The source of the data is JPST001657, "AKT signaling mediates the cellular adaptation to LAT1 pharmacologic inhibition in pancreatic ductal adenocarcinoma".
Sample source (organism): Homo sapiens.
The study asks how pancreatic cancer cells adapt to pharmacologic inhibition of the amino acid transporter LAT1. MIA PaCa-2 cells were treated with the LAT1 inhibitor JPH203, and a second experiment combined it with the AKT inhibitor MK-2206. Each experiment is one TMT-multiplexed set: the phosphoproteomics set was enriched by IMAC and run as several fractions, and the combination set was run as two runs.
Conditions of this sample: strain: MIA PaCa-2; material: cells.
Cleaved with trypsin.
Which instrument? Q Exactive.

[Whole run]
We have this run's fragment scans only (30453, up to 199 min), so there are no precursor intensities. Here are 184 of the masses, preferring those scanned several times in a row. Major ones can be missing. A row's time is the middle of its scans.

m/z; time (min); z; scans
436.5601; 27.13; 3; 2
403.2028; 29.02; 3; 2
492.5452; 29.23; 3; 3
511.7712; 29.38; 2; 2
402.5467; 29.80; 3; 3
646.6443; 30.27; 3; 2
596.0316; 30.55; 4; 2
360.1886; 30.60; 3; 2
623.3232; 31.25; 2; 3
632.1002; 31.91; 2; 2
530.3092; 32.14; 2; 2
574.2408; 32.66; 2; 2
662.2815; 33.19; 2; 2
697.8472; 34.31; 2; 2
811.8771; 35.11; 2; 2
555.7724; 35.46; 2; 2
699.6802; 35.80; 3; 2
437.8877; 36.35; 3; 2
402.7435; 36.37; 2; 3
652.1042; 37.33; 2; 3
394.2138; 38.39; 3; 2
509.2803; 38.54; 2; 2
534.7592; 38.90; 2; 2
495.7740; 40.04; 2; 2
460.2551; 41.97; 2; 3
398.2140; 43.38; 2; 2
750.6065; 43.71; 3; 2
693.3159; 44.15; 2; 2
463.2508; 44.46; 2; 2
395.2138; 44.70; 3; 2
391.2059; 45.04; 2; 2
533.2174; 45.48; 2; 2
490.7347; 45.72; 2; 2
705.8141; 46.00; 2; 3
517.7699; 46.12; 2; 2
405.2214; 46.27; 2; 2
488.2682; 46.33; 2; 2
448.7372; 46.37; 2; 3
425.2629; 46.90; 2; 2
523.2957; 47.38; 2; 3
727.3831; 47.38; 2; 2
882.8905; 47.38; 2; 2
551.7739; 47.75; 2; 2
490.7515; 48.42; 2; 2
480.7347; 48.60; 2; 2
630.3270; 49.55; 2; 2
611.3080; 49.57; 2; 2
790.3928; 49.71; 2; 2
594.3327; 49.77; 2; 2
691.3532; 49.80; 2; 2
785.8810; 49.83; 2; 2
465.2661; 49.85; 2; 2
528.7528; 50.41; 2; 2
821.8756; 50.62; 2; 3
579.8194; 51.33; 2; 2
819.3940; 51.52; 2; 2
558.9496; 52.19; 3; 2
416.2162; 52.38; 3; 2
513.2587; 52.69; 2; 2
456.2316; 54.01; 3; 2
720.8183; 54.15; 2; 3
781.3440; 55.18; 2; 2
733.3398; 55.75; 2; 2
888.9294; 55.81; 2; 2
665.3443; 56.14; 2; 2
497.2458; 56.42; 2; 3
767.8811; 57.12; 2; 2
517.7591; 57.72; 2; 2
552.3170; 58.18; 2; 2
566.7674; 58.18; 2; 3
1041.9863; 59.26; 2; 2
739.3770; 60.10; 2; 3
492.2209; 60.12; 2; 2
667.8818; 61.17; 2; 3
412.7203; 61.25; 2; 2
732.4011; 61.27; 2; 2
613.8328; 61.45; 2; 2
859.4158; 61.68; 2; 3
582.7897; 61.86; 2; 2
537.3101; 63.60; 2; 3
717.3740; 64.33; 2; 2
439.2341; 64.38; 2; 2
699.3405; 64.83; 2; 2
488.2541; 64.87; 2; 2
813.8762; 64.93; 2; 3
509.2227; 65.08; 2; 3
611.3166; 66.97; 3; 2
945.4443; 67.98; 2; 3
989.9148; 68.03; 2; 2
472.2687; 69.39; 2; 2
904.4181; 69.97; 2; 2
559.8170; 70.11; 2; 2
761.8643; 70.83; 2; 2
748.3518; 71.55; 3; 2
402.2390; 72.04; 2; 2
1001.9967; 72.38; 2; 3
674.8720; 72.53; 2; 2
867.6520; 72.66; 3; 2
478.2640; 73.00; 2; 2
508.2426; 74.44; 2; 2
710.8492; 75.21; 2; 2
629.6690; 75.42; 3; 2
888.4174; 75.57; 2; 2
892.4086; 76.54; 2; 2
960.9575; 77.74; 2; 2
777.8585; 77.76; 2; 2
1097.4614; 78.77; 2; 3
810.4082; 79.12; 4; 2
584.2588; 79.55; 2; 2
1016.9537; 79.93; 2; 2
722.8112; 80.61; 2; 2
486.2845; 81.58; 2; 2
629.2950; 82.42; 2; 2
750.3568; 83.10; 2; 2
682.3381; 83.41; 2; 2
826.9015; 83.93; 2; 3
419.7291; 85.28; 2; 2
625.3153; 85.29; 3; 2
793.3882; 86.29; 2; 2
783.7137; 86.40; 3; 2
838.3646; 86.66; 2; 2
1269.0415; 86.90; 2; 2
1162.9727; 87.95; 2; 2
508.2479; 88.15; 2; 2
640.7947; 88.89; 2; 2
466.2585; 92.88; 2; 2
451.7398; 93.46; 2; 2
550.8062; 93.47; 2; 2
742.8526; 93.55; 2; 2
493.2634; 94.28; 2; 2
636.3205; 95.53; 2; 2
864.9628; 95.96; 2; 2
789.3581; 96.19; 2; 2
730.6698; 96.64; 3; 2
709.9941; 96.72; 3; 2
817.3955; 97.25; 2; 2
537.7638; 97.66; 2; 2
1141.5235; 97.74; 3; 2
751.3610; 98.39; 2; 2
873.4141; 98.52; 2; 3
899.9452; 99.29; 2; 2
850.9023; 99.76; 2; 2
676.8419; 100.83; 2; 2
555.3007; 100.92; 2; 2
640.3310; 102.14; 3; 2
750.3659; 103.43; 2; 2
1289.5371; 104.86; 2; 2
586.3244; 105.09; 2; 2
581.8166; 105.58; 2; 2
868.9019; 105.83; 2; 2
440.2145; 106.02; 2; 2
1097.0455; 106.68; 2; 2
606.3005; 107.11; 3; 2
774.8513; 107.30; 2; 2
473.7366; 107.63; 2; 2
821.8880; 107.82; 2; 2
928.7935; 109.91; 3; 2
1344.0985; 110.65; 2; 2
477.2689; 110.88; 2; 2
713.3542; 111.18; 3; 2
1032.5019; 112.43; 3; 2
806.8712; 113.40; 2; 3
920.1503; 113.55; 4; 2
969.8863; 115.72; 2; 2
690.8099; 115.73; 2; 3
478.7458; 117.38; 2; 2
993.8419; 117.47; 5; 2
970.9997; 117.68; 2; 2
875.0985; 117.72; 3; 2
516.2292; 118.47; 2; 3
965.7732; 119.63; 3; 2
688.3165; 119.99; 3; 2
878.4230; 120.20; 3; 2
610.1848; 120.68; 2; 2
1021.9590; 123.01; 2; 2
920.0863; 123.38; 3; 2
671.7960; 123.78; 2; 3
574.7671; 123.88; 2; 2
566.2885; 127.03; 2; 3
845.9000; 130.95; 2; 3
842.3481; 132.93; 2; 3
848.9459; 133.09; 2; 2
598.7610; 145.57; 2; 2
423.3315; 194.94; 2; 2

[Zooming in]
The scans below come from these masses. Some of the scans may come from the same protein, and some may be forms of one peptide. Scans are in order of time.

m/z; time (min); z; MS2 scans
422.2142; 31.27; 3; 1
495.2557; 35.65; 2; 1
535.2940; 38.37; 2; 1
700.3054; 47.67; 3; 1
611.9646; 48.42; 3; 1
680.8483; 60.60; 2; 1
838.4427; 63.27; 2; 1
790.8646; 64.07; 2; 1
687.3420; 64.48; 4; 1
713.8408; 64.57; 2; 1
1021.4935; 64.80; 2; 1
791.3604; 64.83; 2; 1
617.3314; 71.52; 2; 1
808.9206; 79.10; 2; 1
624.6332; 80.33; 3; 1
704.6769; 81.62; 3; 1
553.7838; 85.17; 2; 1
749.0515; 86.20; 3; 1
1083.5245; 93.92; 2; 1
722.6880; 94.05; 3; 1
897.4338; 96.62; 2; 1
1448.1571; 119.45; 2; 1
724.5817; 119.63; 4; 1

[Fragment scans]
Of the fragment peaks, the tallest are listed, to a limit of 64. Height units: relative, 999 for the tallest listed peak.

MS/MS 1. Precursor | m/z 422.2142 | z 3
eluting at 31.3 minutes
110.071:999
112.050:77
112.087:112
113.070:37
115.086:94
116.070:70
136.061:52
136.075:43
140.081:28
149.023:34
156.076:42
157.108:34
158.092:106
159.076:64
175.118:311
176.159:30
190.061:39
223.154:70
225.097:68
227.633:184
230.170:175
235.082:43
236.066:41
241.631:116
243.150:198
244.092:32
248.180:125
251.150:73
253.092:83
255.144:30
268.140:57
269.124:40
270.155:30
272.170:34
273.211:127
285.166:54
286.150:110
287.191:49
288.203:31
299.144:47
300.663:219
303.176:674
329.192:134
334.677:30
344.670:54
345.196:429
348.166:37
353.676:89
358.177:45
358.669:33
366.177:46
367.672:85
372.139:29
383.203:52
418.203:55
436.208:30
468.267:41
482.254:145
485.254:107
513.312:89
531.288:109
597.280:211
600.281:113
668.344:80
Candidate peptides:
1. [TMT6plex]-N[Deamidated]HDHLDQR: near certain
Protein: Plexin-A1 (PLXNA1, Q9UIW2)
Matched peaks:
110.071  imm. H
112.087  imm. R-NH3
157.108  y1-H2O
158.092  y1-NH3
175.118  y1
223.154  HL-CO internal
225.097  HD-CO internal
230.170  tag ion
241.631  b2^2+
244.092  DQ internal
251.150  HL internal
253.092  HD internal
285.166  y2-H2O
286.150  y2-NH3
299.144  b3^2+
303.176  y2
334.677  y5^2+
345.196  b1
358.669  b4-H2O^2+
366.177  DHL internal
367.672  b4^2+
418.203  y3
482.254  b2
531.288  y4
597.280  b3
668.344  y5

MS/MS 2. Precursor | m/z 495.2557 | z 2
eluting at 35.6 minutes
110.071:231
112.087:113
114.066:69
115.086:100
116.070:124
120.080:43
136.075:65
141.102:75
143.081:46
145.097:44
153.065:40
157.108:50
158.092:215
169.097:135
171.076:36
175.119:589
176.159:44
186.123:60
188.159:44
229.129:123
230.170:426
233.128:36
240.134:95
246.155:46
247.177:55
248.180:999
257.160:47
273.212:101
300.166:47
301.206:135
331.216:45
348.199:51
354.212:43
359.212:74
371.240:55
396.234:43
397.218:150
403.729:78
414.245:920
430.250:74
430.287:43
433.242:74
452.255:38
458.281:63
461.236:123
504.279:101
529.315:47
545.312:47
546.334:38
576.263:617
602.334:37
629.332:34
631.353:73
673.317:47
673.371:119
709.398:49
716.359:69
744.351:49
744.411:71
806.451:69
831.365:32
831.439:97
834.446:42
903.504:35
Candidate peptides:
1. [TMT6plex]-AC[Carbamidomethyl]DPAAR: near certain
Protein: DNA (cytosine-5)-methyltransferase 1 (DNMT1, P26358)
Matched peaks:
112.087  imm. R-NH3
115.086  AA-CO internal
141.102  PA-CO internal
143.081  AA internal
157.108  y1-H2O
158.092  y1-NH3
169.097  PA internal
175.119  y1
229.129  y2-NH3
230.170  tag ion
240.134  PAA internal
246.155  y2
273.212  a1
300.166  y3-NH3
301.206  b1
396.234  y4-H2O
397.218  y4-NH3
414.245  y4
433.242  a2
461.236  b2
576.263  b3
673.317  b4
716.359  a5
744.351  b5
Probable co-eluting peptide: [TMT6plex]-EVASGAAR (2+), giving b2 458.281, b3 529.315, y7 631.353, b5 673.371, b6 744.411

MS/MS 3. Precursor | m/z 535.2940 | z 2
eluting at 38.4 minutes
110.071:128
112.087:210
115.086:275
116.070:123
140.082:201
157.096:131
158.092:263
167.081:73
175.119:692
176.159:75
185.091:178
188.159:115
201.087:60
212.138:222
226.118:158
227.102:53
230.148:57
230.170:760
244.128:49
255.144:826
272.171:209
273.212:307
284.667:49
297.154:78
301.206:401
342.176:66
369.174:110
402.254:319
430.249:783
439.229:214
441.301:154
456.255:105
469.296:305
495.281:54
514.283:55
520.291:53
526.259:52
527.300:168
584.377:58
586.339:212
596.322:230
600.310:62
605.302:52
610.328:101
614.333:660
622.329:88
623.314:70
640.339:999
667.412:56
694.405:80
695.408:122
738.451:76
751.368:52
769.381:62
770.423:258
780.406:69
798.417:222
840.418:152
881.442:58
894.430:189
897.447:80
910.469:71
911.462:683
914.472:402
Candidate peptides:
1. [TMT6plex]-AEPSPSPR: near certain
Protein: a variant or close relative of DNA (cytosine-5)-methyltransferase 1 (DNMT1, P26358)
Matched peaks:
112.087  imm. R-NH3
157.096  PS-CO internal
158.092  y1-NH3
167.081  PS-H2O internal
175.119  y1
185.091  PS internal
227.102  EP internal
230.170  tag ion
255.144  y2-NH3
272.171  y2
273.212  a1
301.206  b1
342.176  y3-NH3
369.174  PSPS internal
402.254  a2
430.249  b2
439.229  y4-NH3
456.255  y4
526.259  y5-NH3
527.300  b3
586.339  a4
596.322  b4-H2O
614.333  b4
622.329  y6-H2O
623.314  y6-NH3
640.339  y6
751.368  y7-H2O
769.381  y7
770.423  a6
780.406  b6-H2O
798.417  b6

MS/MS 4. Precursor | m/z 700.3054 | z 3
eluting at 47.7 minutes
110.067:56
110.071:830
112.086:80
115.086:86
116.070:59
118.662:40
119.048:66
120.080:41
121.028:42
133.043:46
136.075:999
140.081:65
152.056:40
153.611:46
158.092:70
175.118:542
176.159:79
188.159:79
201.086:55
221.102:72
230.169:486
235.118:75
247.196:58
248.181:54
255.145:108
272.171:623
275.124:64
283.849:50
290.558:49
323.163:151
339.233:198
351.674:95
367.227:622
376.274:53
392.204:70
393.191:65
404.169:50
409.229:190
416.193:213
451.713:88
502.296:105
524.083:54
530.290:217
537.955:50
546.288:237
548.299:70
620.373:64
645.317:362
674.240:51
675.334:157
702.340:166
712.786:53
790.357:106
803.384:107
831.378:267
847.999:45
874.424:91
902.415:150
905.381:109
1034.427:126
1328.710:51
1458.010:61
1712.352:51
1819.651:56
Candidate peptides:
1. [TMT6plex]-HYN[Deamidated]GEAYEDDEHHPR: near certain
Protein: DnaJ homolog subfamily A member 1 (DNAJA1, P31689)
Matched peaks:
110.071  imm. H
112.086  imm. R-NH3
136.075  imm. Y
158.092  y1-NH3
175.118  y1
201.086  EA internal
230.169  tag ion
235.118  HP internal
255.145  y2-NH3
272.171  y2
275.124  HH internal
323.163  b3^2+
339.233  a1
351.674  b4^2+
367.227  b1
392.204  y3-NH3
404.169  EHH internal
409.229  y3
416.193  b5^2+
451.713  b6^2+
502.296  a2
530.290  b2
546.288  y4
645.317  b3
675.334  y5
702.340  b4
712.786  b10^2+
790.357  y6
803.384  a5
831.378  b5
874.424  a6
902.415  b6
905.381  y7
1034.427  y8

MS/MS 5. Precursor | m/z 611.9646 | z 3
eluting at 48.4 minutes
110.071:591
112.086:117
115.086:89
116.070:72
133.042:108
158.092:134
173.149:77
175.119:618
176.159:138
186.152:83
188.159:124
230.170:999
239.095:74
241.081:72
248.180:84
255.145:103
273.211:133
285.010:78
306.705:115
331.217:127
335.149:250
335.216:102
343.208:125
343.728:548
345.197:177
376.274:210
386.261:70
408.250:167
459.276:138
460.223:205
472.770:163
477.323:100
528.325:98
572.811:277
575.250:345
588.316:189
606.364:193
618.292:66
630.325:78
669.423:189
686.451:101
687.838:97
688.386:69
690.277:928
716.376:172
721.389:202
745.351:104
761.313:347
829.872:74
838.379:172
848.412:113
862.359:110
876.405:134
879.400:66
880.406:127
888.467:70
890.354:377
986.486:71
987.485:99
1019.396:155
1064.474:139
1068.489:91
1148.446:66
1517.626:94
Candidate peptides:
1. [TMT6plex]-DDDDAEEEGPK[TMT6plex]R: near certain
Protein: Ribosome quality control complex subunit TCF25 (TCF25, Q9BQ70)
Matched peaks:
112.086  imm. R-NH3
158.092  y1-NH3
175.119  y1
230.170  tag ion
306.705  y3-NH3^2+
335.216  y4-NH3^2+
343.728  y4^2+
345.197  b1
408.250  y5^2+
460.223  b2
472.770  y6^2+
572.811  y8^2+
575.250  b3
630.325  y9^2+
669.423  y4-NH3
686.451  y4
687.838  y10^2+
690.277  b4
745.351  y11^2+
761.313  b5
862.359  a6
890.354  b6
1019.396  b7
1148.446  b8

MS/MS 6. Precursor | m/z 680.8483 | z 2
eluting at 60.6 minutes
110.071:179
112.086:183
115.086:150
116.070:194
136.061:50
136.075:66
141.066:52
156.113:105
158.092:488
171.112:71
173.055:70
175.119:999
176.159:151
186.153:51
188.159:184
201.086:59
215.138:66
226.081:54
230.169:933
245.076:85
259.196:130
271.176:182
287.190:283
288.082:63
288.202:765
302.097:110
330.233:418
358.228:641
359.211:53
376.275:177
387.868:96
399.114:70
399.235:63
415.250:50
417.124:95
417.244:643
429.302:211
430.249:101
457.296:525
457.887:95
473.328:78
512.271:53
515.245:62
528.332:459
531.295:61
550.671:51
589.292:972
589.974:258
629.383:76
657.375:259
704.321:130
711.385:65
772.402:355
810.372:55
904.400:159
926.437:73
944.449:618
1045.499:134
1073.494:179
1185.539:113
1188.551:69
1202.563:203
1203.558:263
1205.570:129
Candidate peptides:
1. [TMT6plex]-GAVAEDGDELR: near certain
Protein: DNA repair nuclease/redox regulator APEX1 (APEX1, P27695)
Matched peaks:
112.086  imm. R-NH3
158.092  y1-NH3
171.112  AV internal
173.055  DG internal
175.119  y1
201.086  AE internal
230.169  tag ion
245.076  ED internal
259.196  a1
271.176  y2-NH3
287.190  b1
288.082  DGD internal
288.202  y2
302.097  EDG internal
330.233  a2
358.228  b2
399.235  y3-H2O
417.124  EDGD internal
417.244  y3
429.302  a3
457.296  b3
515.245  y4-NH3
528.332  b4
589.292  y5
629.383  a5
657.375  b5
704.321  y6
772.402  b6
904.400  y8
926.437  b8-H2O
944.449  b8
1045.499  a9
1073.494  b9

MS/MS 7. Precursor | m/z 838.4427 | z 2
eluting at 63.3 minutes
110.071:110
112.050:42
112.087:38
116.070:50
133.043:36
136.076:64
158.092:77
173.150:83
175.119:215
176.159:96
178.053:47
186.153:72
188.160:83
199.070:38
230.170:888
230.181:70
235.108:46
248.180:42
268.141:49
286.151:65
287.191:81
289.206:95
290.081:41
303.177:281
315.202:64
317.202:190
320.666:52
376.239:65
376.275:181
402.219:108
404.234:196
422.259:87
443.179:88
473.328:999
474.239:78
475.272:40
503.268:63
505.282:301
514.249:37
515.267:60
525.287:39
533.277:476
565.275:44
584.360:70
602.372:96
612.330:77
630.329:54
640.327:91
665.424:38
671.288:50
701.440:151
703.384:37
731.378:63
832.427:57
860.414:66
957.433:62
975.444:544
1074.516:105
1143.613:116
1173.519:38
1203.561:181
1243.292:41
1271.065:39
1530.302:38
Candidate peptides:
1. [TMT6plex]-SSEPTEDVEPK[TMT6plex]: near certain
Protein: Trans-Golgi network integral membrane protein 2 (TGOLN2, O43493)
Matched peaks:
230.170  tag ion
289.206  a1
317.202  b1
376.239  a2
376.275  y1
404.234  b2
443.179  PTED internal
473.328  y2
505.282  a3
515.267  b3-H2O
533.277  b3
584.360  y3-H2O
602.372  y3
630.329  b4
671.288  PTEDVE internal
701.440  y4
703.384  a5
731.378  b5
832.427  a6
860.414  b6
957.433  b7-H2O
975.444  b7
1074.516  b8
1143.613  y8
1203.561  b9

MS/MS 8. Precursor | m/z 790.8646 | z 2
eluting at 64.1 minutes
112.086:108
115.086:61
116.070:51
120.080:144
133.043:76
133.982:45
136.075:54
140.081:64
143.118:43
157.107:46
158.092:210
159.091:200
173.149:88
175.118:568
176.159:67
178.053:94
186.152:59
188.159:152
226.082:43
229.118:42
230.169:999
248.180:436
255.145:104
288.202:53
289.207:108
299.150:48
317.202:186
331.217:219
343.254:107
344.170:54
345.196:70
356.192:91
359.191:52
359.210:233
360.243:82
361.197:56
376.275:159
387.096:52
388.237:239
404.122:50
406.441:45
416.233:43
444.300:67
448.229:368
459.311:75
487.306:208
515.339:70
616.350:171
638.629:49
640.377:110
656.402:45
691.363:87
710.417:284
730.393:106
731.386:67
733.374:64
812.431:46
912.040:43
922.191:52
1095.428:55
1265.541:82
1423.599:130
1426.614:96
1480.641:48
Candidate peptides:
1. [TMT6plex]-SAVENC[Carbamidomethyl]QDSWR: very likely
Protein: 6-phosphogluconate dehydrogenase, decarboxylating (PGD, P52209)
Matched peaks:
112.086  imm. R-NH3
133.043  imm. C(cam)
157.107  y1-H2O
158.092  y1-NH3
159.091  imm. W
175.118  y1
230.169  tag ion
289.207  a1
317.202  b1
344.170  y2-NH3
360.243  a2
361.197  y2
388.237  b2
404.122  ENC[Carbamidomethyl] internal
448.229  y3
459.311  a3
487.306  b3
616.350  b4
730.393  b5

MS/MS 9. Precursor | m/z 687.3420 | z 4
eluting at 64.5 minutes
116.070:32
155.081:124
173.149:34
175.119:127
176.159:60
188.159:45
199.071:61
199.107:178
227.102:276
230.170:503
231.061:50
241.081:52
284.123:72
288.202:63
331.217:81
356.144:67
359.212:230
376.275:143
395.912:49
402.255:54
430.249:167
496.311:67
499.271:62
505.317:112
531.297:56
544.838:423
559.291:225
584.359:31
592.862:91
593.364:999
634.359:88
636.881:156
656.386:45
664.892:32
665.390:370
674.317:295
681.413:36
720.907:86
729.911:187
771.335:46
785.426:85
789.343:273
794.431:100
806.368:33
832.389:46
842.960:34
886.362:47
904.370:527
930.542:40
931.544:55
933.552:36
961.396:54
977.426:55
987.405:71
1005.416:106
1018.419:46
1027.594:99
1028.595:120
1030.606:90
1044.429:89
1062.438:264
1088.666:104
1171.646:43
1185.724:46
Candidate peptides:
1. [TMT6plex]-EAEDDDTGPEEGSPPK[TMT6plex]EEK[TMT6plex]: near certain
Protein: Trans-Golgi network integral membrane protein 2 (TGOLN2, O43493)
Matched peaks:
155.081  GP internal
199.107  PE-CO internal
227.102  PE internal
230.170  tag ion
231.061  DD internal
284.123  GPE internal
356.144  PEE internal
359.212  b1
376.275  y1
395.912  y6^3+
402.255  a2
430.249  b2
496.311  y4^2+
505.317  y2
531.297  a3
544.838  y5^2+
559.291  b3
584.359  y6-H2O^2+
593.364  y6^2+
634.359  y3
636.881  y7^2+
656.386  y8-H2O^2+
665.390  y8^2+
674.317  b4
681.413  PPK[TMT6plex]E internal
720.907  y9-H2O^2+
729.911  y9^2+
771.335  b5-H2O
785.426  y10-H2O^2+
789.343  b5
794.431  y10^2+
842.960  y11^2+
886.362  b6-H2O
904.370  b6
977.426  a7
987.405  b7-H2O
1005.416  b7
1044.429  b8-H2O
1062.438  b8
1088.666  y5
1185.724  y6

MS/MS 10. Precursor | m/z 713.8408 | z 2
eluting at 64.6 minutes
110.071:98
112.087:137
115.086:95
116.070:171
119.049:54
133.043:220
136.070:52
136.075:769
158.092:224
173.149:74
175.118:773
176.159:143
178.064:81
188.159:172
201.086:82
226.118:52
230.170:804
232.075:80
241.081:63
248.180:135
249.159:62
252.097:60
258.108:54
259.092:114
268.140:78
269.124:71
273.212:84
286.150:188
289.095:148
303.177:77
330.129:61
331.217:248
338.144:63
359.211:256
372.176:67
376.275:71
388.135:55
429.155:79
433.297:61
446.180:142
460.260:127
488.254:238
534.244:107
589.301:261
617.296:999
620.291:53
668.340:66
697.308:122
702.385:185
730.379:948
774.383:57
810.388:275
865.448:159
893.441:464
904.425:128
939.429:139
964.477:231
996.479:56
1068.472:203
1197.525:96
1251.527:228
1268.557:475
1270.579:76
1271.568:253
Candidate peptides:
1. [TMT6plex]-EEELYAC[Carbamidomethyl]QR: very likely
Protein: Transmembrane protein 59 (TMEM59, Q9BXS4)
Matched peaks:
112.087  imm. R-NH3
133.043  imm. C(cam)
136.075  imm. Y
158.092  y1-NH3
175.118  y1
230.170  tag ion
232.075  AC[Carbamidomethyl] internal
241.081  EE-H2O internal
259.092  EE internal
286.150  y2-NH3
289.095  C[Carbamidomethyl]Q internal
303.177  y2
331.217  a1
359.211  b1
372.176  EEL internal
446.180  y3-NH3
460.260  a2
488.254  b2
534.244  y4
589.301  a3
617.296  b3
697.308  y5
702.385  a4
730.379  b4
810.388  y6
865.448  a5
893.441  b5
939.429  y7
964.477  b6
1068.472  y8

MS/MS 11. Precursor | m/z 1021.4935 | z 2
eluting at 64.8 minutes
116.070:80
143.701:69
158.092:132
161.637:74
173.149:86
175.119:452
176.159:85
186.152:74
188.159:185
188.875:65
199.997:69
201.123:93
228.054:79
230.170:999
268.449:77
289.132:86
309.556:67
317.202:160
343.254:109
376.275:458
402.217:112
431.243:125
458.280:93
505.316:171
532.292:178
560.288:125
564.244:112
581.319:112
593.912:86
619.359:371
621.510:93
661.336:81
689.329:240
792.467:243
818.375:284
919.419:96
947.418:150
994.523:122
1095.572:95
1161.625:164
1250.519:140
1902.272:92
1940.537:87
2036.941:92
Candidate peptides:
1. [TMT6plex]-SNEEEETSDSSLEK[TMT6plex]: near certain
Protein: Supervillin (SVIL, O95425)
Matched peaks:
230.170  tag ion
317.202  b1
376.275  y1
431.243  b2
505.316  y2
532.292  a3
560.288  b3
661.336  a4
689.329  b4
792.467  y5
818.375  b5
919.419  a6
947.418  b6
994.523  y7
1095.572  y8
1250.519  b9

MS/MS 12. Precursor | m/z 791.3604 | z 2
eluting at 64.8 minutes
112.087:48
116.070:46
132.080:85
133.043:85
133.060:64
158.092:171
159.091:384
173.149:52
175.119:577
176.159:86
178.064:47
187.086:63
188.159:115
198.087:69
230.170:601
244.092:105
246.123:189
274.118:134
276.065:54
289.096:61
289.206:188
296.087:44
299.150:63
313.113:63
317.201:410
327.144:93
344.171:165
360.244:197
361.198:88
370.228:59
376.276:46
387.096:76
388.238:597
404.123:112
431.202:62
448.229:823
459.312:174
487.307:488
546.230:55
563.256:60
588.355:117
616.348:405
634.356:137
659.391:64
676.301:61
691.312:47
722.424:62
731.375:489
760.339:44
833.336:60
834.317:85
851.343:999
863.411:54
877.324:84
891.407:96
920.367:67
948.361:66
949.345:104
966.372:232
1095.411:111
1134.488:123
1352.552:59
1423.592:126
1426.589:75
Compared with scan 8, this peptide measures about 0.99 Da heavier. Shared peaks include that scan's b1, b2, b3, b4, y1, y2 and y3. Shifted by that mass: that scan's b5 to 731.375.
Candidate peptides:
1. [TMT6plex]-SAVEN[Deamidated]C[Carbamidomethyl]QDSWR: near certain
Protein: 6-phosphogluconate dehydrogenase, decarboxylating (PGD, P52209)
Matched peaks:
112.087  imm. R-NH3
133.043  imm. C(cam)
158.092  y1-NH3
159.091  imm. W
175.119  y1
230.170  tag ion
244.092  QD internal
246.123  SW-CO internal
274.118  SW internal
276.065  N[Deamidated]C[Carbamidomethyl] internal
289.096  C[Carbamidomethyl]Q internal
289.206  a1
317.201  b1
344.171  y2-NH3
360.244  a2
361.198  y2
370.228  b2-H2O
388.238  b2
404.123  N[Deamidated]C[Carbamidomethyl]Q internal
431.202  y3-NH3
448.229  y3
459.312  a3
487.307  b3
546.230  y4-NH3
563.256  y4
588.355  a4
616.348  b4
691.312  y5
731.375  b5
833.336  y6-H2O
834.317  y6-NH3
851.343  y6
863.411  a6
891.407  b6
948.361  y7-H2O
949.345  y7-NH3
966.372  y7
1095.411  y8
1134.488  b8

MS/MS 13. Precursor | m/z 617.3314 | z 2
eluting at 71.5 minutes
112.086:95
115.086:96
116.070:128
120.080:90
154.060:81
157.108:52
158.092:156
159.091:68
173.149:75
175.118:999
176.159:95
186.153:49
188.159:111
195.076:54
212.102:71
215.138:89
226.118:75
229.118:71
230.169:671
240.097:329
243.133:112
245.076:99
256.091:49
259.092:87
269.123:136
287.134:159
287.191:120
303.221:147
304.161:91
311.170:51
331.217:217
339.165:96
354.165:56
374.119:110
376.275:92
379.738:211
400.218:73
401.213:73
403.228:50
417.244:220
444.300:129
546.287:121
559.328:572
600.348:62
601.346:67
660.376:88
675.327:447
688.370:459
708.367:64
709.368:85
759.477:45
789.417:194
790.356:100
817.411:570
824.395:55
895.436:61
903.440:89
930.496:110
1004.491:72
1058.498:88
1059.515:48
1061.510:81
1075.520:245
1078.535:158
Candidate peptides:
1. [TMT6plex]-TIDEELER: near certain
Protein: Thioredoxin-related transmembrane protein 2 (TMX2, Q9Y320)
Matched peaks:
112.086  imm. R-NH3
157.108  y1-H2O
158.092  y1-NH3
175.118  y1
215.138  EL-CO internal
229.118  ID internal
230.169  tag ion
243.133  EL internal
245.076  DE internal
259.092  EE internal
287.134  y2-NH3
303.221  a1
304.161  y2
331.217  b1
374.119  DEE internal
400.218  y3-NH3
417.244  y3
444.300  b2
546.287  y4
559.328  b3
660.376  a4
675.327  y5
688.370  b4
789.417  a5
790.356  y6
817.411  b5
903.440  y7
930.496  b6

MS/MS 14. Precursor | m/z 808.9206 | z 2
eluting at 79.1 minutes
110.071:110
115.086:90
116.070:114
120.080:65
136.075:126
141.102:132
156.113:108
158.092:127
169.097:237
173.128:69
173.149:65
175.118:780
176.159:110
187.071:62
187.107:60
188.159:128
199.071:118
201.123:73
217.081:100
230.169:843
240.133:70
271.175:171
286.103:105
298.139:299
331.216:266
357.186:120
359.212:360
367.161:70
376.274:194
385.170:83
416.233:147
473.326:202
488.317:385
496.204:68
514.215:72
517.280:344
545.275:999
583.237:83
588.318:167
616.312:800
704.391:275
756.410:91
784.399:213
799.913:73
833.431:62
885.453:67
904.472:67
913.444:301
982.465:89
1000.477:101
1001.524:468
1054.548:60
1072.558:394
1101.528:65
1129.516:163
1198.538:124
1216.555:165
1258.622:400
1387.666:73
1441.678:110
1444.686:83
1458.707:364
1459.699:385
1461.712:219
Candidate peptides:
1. [TMT6plex]-EGEAPAESESLLR: near certain
Protein: DNA excision repair protein ERCC-5 (ERCC5, P28715)
Matched peaks:
141.102  AP-CO internal
158.092  y1-NH3
169.097  AP internal
173.128  SL-CO internal
175.118  y1
187.071  GE internal
199.071  ES-H2O internal
201.123  SL internal
217.081  ES internal
230.169  tag ion
240.133  APA internal
271.175  y2-NH3
298.139  EAP internal
331.216  a1
359.212  b1
385.170  PAES internal
416.233  b2
488.317  y4
514.215  PAESE internal
517.280  a3
545.275  b3
588.318  a4
616.312  b4
704.391  y6
756.410  a6
784.399  b6
799.913  p-H2O^2+
833.431  y7
885.453  a7
904.472  y8
913.444  b7
982.465  b8-H2O
1000.477  b8
1001.524  y9
1054.548  y10-H2O
1072.558  y10
1101.528  a9
1129.516  b9
1198.538  b10-H2O
1216.555  b10
1258.622  y12

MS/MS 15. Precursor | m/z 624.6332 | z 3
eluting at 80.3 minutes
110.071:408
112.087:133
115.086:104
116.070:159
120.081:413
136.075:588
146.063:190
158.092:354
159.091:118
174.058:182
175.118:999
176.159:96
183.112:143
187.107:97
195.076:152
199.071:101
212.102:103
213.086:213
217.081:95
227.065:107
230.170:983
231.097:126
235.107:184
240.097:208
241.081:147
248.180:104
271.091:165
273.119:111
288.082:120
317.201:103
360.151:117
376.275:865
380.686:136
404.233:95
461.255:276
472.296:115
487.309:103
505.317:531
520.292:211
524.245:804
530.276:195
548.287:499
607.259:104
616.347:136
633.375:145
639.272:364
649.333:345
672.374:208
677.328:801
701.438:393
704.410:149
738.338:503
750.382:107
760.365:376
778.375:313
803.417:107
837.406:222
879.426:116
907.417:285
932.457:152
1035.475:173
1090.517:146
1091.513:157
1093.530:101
Candidate peptides:
1. [TMT6plex]-SSGSETEQVVDFSDR: near certain
Protein: Histone acetyltransferase KAT7 (KAT7, O95251)
Matched peaks:
112.087  imm. R-NH3
120.081  imm. F
158.092  y1-NH3
175.118  y1
199.071  SE-H2O internal
213.086  ET-H2O internal
217.081  SE internal
230.170  tag ion
231.097  ET internal
235.107  FS internal
273.119  y2-NH3
317.201  b1
360.151  y3-NH3
404.233  b2
461.255  b3
520.292  a4
524.245  y4
530.276  b4-H2O
548.287  b4
639.272  y5
649.333  a5
677.328  b5
738.338  y6
750.382  a6
760.365  b6-H2O
778.375  b6
837.406  y7
879.426  a7
907.417  b7
1035.475  b8

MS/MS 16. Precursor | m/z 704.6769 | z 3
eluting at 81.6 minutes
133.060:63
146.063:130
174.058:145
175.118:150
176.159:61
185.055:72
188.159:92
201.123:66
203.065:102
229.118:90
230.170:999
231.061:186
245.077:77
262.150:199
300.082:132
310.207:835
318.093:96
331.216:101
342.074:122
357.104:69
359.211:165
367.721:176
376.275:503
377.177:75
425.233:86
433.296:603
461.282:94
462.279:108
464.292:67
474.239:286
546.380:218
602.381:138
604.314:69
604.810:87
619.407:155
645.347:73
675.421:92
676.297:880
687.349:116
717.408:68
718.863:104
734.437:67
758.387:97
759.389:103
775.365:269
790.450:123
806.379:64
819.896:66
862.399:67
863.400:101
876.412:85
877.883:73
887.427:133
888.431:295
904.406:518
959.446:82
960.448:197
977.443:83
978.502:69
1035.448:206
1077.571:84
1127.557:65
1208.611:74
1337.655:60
Candidate peptides:
1. [TMT6plex]-EDSDVEMVEDDSRK[TMT6plex]: near certain
Protein: DNA mismatch repair protein Mlh1 (MLH1, P40692)
Matched peaks:
185.055  DS-H2O internal
201.123  VE-CO internal
203.065  DS internal
229.118  VE internal
230.170  tag ion
231.061  DD internal
245.077  ED internal
300.082  DSD-H2O internal
310.207  y3^2+
318.093  DSD internal
331.216  a1
359.211  b1
367.721  y4^2+
376.275  y1
425.233  y5^2+
474.239  b2
602.381  y3-NH3
604.810  y8^2+
619.407  y3
676.297  b4
717.408  y4-NH3
718.863  y10^2+
734.437  y4
775.365  b5
819.896  y12^2+
876.412  a6
904.406  b6
978.502  y6
1035.448  b7
1077.571  y7
1208.611  y8
1337.655  y9

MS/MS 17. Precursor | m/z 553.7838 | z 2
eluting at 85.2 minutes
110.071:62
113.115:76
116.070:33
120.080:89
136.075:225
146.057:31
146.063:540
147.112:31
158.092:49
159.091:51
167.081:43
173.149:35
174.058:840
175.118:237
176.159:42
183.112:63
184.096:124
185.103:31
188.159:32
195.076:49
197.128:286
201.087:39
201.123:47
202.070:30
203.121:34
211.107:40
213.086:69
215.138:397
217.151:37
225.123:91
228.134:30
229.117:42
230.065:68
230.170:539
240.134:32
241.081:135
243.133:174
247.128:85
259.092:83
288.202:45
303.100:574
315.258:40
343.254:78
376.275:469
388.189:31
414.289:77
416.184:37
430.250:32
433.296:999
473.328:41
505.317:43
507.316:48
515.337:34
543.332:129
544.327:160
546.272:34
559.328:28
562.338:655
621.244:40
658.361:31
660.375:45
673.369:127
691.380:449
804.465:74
Candidate peptides:
1. [Acetyl]-MELEEGK[TMT6plex]: near certain
Protein: 26S proteasome regulatory subunit 8 (PSMC5, P62195)
Matched peaks:
146.063  a1
174.058  b1
215.138  EL-CO internal
225.123  EL-H2O internal
230.170  tag ion
241.081  EE-H2O internal
243.133  EL internal
259.092  EE internal
303.100  b2
376.275  y1
388.189  a3
416.184  b3
433.296  y2
544.327  y3-H2O
562.338  y3
673.369  y4-H2O
691.380  y4
804.465  y5

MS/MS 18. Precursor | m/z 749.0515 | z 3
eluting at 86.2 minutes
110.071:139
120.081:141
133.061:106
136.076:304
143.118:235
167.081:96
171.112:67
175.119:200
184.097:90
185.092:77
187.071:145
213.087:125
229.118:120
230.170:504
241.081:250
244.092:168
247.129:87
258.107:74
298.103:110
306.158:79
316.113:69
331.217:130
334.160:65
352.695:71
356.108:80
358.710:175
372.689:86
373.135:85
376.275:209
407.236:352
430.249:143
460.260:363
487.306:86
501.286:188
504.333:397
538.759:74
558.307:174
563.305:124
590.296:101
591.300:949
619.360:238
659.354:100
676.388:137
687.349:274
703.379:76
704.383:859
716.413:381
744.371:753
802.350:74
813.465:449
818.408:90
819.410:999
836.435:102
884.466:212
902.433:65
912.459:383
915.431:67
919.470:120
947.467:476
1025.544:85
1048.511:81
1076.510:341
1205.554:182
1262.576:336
Candidate peptides:
1. [TMT6plex]-EAAGEGPALYEDPPDQK[TMT6plex]: near certain
Protein: DNA repair nuclease/redox regulator APEX1 (APEX1, P27695)
Matched peaks:
136.076  imm. Y
230.170  tag ion
244.092  GEG internal
258.107  AGE internal
331.217  a1
358.710  y4^2+
376.275  y1
407.236  y5^2+
430.249  b2
487.306  y2-NH3
501.286  b3
504.333  y2
558.307  b4
619.360  y3
659.354  a5
687.349  b5
716.413  y4
744.371  b6
813.465  y5
884.466  a8
912.459  b8
1025.544  b9

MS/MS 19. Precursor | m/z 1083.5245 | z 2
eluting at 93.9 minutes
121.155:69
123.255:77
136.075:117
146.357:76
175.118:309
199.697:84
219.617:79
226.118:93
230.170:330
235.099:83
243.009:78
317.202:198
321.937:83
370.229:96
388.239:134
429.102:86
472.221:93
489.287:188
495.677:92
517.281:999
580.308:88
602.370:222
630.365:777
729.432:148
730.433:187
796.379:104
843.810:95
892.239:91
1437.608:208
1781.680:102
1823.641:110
Candidate peptides:
1. [TMT6plex]-SAELVPQGEDDSEYLER: near certain
Protein: Endonuclease 8-like 2 (NEIL2, Q969S2)
Matched peaks:
136.075  imm. Y
175.118  y1
226.118  PQ internal
230.170  tag ion
317.202  b1
370.229  b2-H2O
388.239  b2
489.287  a3
517.281  b3
580.308  y4
602.370  a4
630.365  b4
729.432  b5
796.379  y6
1437.608  y12

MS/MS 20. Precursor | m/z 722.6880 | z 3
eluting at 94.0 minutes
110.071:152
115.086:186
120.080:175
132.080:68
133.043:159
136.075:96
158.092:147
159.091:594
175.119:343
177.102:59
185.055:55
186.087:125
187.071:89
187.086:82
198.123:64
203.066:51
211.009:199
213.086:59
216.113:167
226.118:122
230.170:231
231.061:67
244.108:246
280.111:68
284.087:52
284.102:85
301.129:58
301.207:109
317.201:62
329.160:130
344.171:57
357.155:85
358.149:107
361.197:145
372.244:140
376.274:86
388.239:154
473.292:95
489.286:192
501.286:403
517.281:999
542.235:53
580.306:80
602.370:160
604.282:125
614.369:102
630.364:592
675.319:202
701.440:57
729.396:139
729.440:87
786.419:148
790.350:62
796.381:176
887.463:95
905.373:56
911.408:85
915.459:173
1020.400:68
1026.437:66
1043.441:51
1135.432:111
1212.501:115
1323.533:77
The same neutral mass as scan 19, in a different charge state and at about the same time. Shared peaks include scan 19's b1, b2, b3, b4, b5, y1, y4 and y6.
Candidate peptides:
1. [TMT6plex]-SAELVPQGEDDSEYLER: near certain
Protein: Endonuclease 8-like 2 (NEIL2, Q969S2)
Matched peaks:
136.075  imm. Y
158.092  y1-NH3
175.119  y1
230.170  tag ion
317.201  b1
388.239  b2
489.286  a3
517.281  b3
580.306  y4
602.370  a4
630.364  b4
701.440  a5
729.440  b5
796.381  y6
911.408  y7
1026.437  y8
1212.501  y10
1323.533  y11-NH3

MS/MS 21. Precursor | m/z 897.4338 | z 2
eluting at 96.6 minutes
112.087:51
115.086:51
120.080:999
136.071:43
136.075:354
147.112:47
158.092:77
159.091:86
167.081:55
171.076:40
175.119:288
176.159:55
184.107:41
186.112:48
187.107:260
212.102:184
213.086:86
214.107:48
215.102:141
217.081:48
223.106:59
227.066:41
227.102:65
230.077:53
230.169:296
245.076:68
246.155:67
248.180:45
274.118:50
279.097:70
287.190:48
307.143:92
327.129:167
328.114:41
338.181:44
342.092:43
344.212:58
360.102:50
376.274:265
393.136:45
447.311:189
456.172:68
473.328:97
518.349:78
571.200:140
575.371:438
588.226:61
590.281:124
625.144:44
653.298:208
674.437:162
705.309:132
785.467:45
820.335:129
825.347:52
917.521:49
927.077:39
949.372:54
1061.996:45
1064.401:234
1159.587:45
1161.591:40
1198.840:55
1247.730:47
Candidate peptides: unassigned

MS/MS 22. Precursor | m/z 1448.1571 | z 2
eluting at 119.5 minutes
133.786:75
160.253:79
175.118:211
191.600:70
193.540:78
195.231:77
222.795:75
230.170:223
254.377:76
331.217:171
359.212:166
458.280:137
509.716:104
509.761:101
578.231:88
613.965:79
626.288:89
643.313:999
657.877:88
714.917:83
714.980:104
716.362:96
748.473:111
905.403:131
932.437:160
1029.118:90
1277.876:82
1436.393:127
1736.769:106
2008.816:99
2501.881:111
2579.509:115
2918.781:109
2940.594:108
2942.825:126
Candidate peptides:
1. [TMT6plex]-EVEETDEMDQVELVDFDPNQER: very likely
Protein: DnaJ homolog subfamily A member 1 (DNAJA1, P31689)
Matched peaks:
175.118  y1
230.170  tag ion
331.217  a1
359.212  b1
458.280  b2
626.288  y5-NH3
643.313  y5
716.362  b4
905.403  y7
932.437  b6

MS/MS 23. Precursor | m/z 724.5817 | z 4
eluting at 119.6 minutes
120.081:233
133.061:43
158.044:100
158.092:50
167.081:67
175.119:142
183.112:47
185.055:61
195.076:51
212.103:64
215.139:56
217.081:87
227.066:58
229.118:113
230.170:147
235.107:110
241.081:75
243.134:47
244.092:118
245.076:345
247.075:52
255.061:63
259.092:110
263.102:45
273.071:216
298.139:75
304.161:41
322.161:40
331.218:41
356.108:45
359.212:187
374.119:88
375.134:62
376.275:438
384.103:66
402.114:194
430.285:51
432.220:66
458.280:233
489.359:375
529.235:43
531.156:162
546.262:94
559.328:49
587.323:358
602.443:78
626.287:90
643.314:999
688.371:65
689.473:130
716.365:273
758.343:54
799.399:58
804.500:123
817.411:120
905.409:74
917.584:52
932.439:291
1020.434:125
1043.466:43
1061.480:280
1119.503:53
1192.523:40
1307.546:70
The same neutral mass as scan 22, in a different charge state and at about the same time. The peaks in common include scan 22's b1, b2, b4, b6, y1, y5 and y7.
Candidate peptides:
1. [TMT6plex]-EVEETDEMDQVELVDFDPNQER: near certain
Protein: DnaJ homolog subfamily A member 1 (DNAJA1, P31689)
Matched peaks:
120.081  imm. F
158.092  y1-NH3
175.119  y1
212.103  PN internal
215.139  EL-CO internal
217.081  TD internal
227.066  DE-H2O internal
229.118  VE internal
230.170  tag ion
235.107  DF-CO internal
241.081  EE-H2O internal
243.134  EL internal
244.092  DQ internal
245.076  DE internal
247.075  MD internal
259.092  EE internal
263.102  DF internal
304.161  y2
322.161  y5^2+
331.218  a1
359.212  b1
375.134  MDQ internal
430.285  a2
432.220  y3
458.280  b2
529.235  y4-NH3
546.262  y4
559.328  a3
587.323  b3
626.287  y5-NH3
643.314  y5
688.371  a4
716.365  b4
758.343  y6
799.399  b5-H2O
817.411  b5
905.409  y7
932.439  b6
1020.434  y8
1043.466  b7-H2O
1061.480  b7
1119.503  y9
1192.523  b8
1307.546  b9

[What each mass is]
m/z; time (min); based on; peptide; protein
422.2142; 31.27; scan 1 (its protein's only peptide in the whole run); [TMT6plex]-N[Deamidated]HDHLDQR; PLXNA1 (rests on one peptide)
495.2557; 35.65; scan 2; [TMT6plex]-AC[Carbamidomethyl]DPAAR; DNMT1
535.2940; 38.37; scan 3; [TMT6plex]-AEPSPSPR; a variant or close relative of DNMT1
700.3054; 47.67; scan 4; [TMT6plex]-HYN[Deamidated]GEAYEDDEHHPR; DNAJA1
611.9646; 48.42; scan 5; [TMT6plex]-DDDDAEEEGPK[TMT6plex]R; TCF25
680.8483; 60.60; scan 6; [TMT6plex]-GAVAEDGDELR; APEX1
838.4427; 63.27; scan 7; [TMT6plex]-SSEPTEDVEPK[TMT6plex]; TGOLN2
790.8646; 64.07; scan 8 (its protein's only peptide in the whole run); [TMT6plex]-SAVENC[Carbamidomethyl]QDSWR; PGD (rests on one peptide)
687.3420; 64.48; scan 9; [TMT6plex]-EAEDDDTGPEEGSPPK[TMT6plex]EEK[TMT6plex]; TGOLN2
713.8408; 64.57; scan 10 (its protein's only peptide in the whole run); [TMT6plex]-EEELYAC[Carbamidomethyl]QR; TMEM59 (rests on one peptide)
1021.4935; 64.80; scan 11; [TMT6plex]-SNEEEETSDSSLEK[TMT6plex]; SVIL
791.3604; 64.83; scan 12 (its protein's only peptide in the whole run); [TMT6plex]-SAVEN[Deamidated]C[Carbamidomethyl]QDSWR; PGD (rests on one peptide)
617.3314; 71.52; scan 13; [TMT6plex]-TIDEELER; TMX2
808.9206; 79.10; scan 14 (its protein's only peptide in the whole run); [TMT6plex]-EGEAPAESESLLR; ERCC5 (rests on one peptide)
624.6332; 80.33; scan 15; [TMT6plex]-SSGSETEQVVDFSDR; KAT7
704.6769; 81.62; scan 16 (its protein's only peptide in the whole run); [TMT6plex]-EDSDVEMVEDDSRK[TMT6plex]; MLH1 (rests on one peptide)
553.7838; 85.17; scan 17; [Acetyl]-MELEEGK[TMT6plex]; PSMC5
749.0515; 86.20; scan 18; [TMT6plex]-EAAGEGPALYEDPPDQK[TMT6plex]; APEX1
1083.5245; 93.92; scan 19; [TMT6plex]-SAELVPQGEDDSEYLER; NEIL2
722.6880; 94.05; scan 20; [TMT6plex]-SAELVPQGEDDSEYLER; NEIL2
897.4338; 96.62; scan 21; unknown; -
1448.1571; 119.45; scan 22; [TMT6plex]-EVEETDEMDQVELVDFDPNQER; DNAJA1
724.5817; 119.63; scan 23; [TMT6plex]-EVEETDEMDQVELVDFDPNQER; DNAJA1

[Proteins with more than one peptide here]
- Scans 2 and 3: 2 peptides of DNA (cytosine-5)-methyltransferase 1 (DNMT1, P26358) or of its close relatives.
- Scans 4, 22 and 23: 2 peptides of DnaJ homolog subfamily A member 1 (DNAJA1, P31689). These scans cover residues 351-372 and 375-389 of its 397 residues.
- Scans 6 and 18: 2 peptides of DNA repair nuclease/redox regulator APEX1 (APEX1, P27695). These scans cover residues 8-18 and 36-52 of its 318 residues.
- Scans 7 and 9: 2 peptides of Trans-Golgi network integral membrane protein 2 (TGOLN2, O43493). These scans cover residues 314-343 of its 437 residues.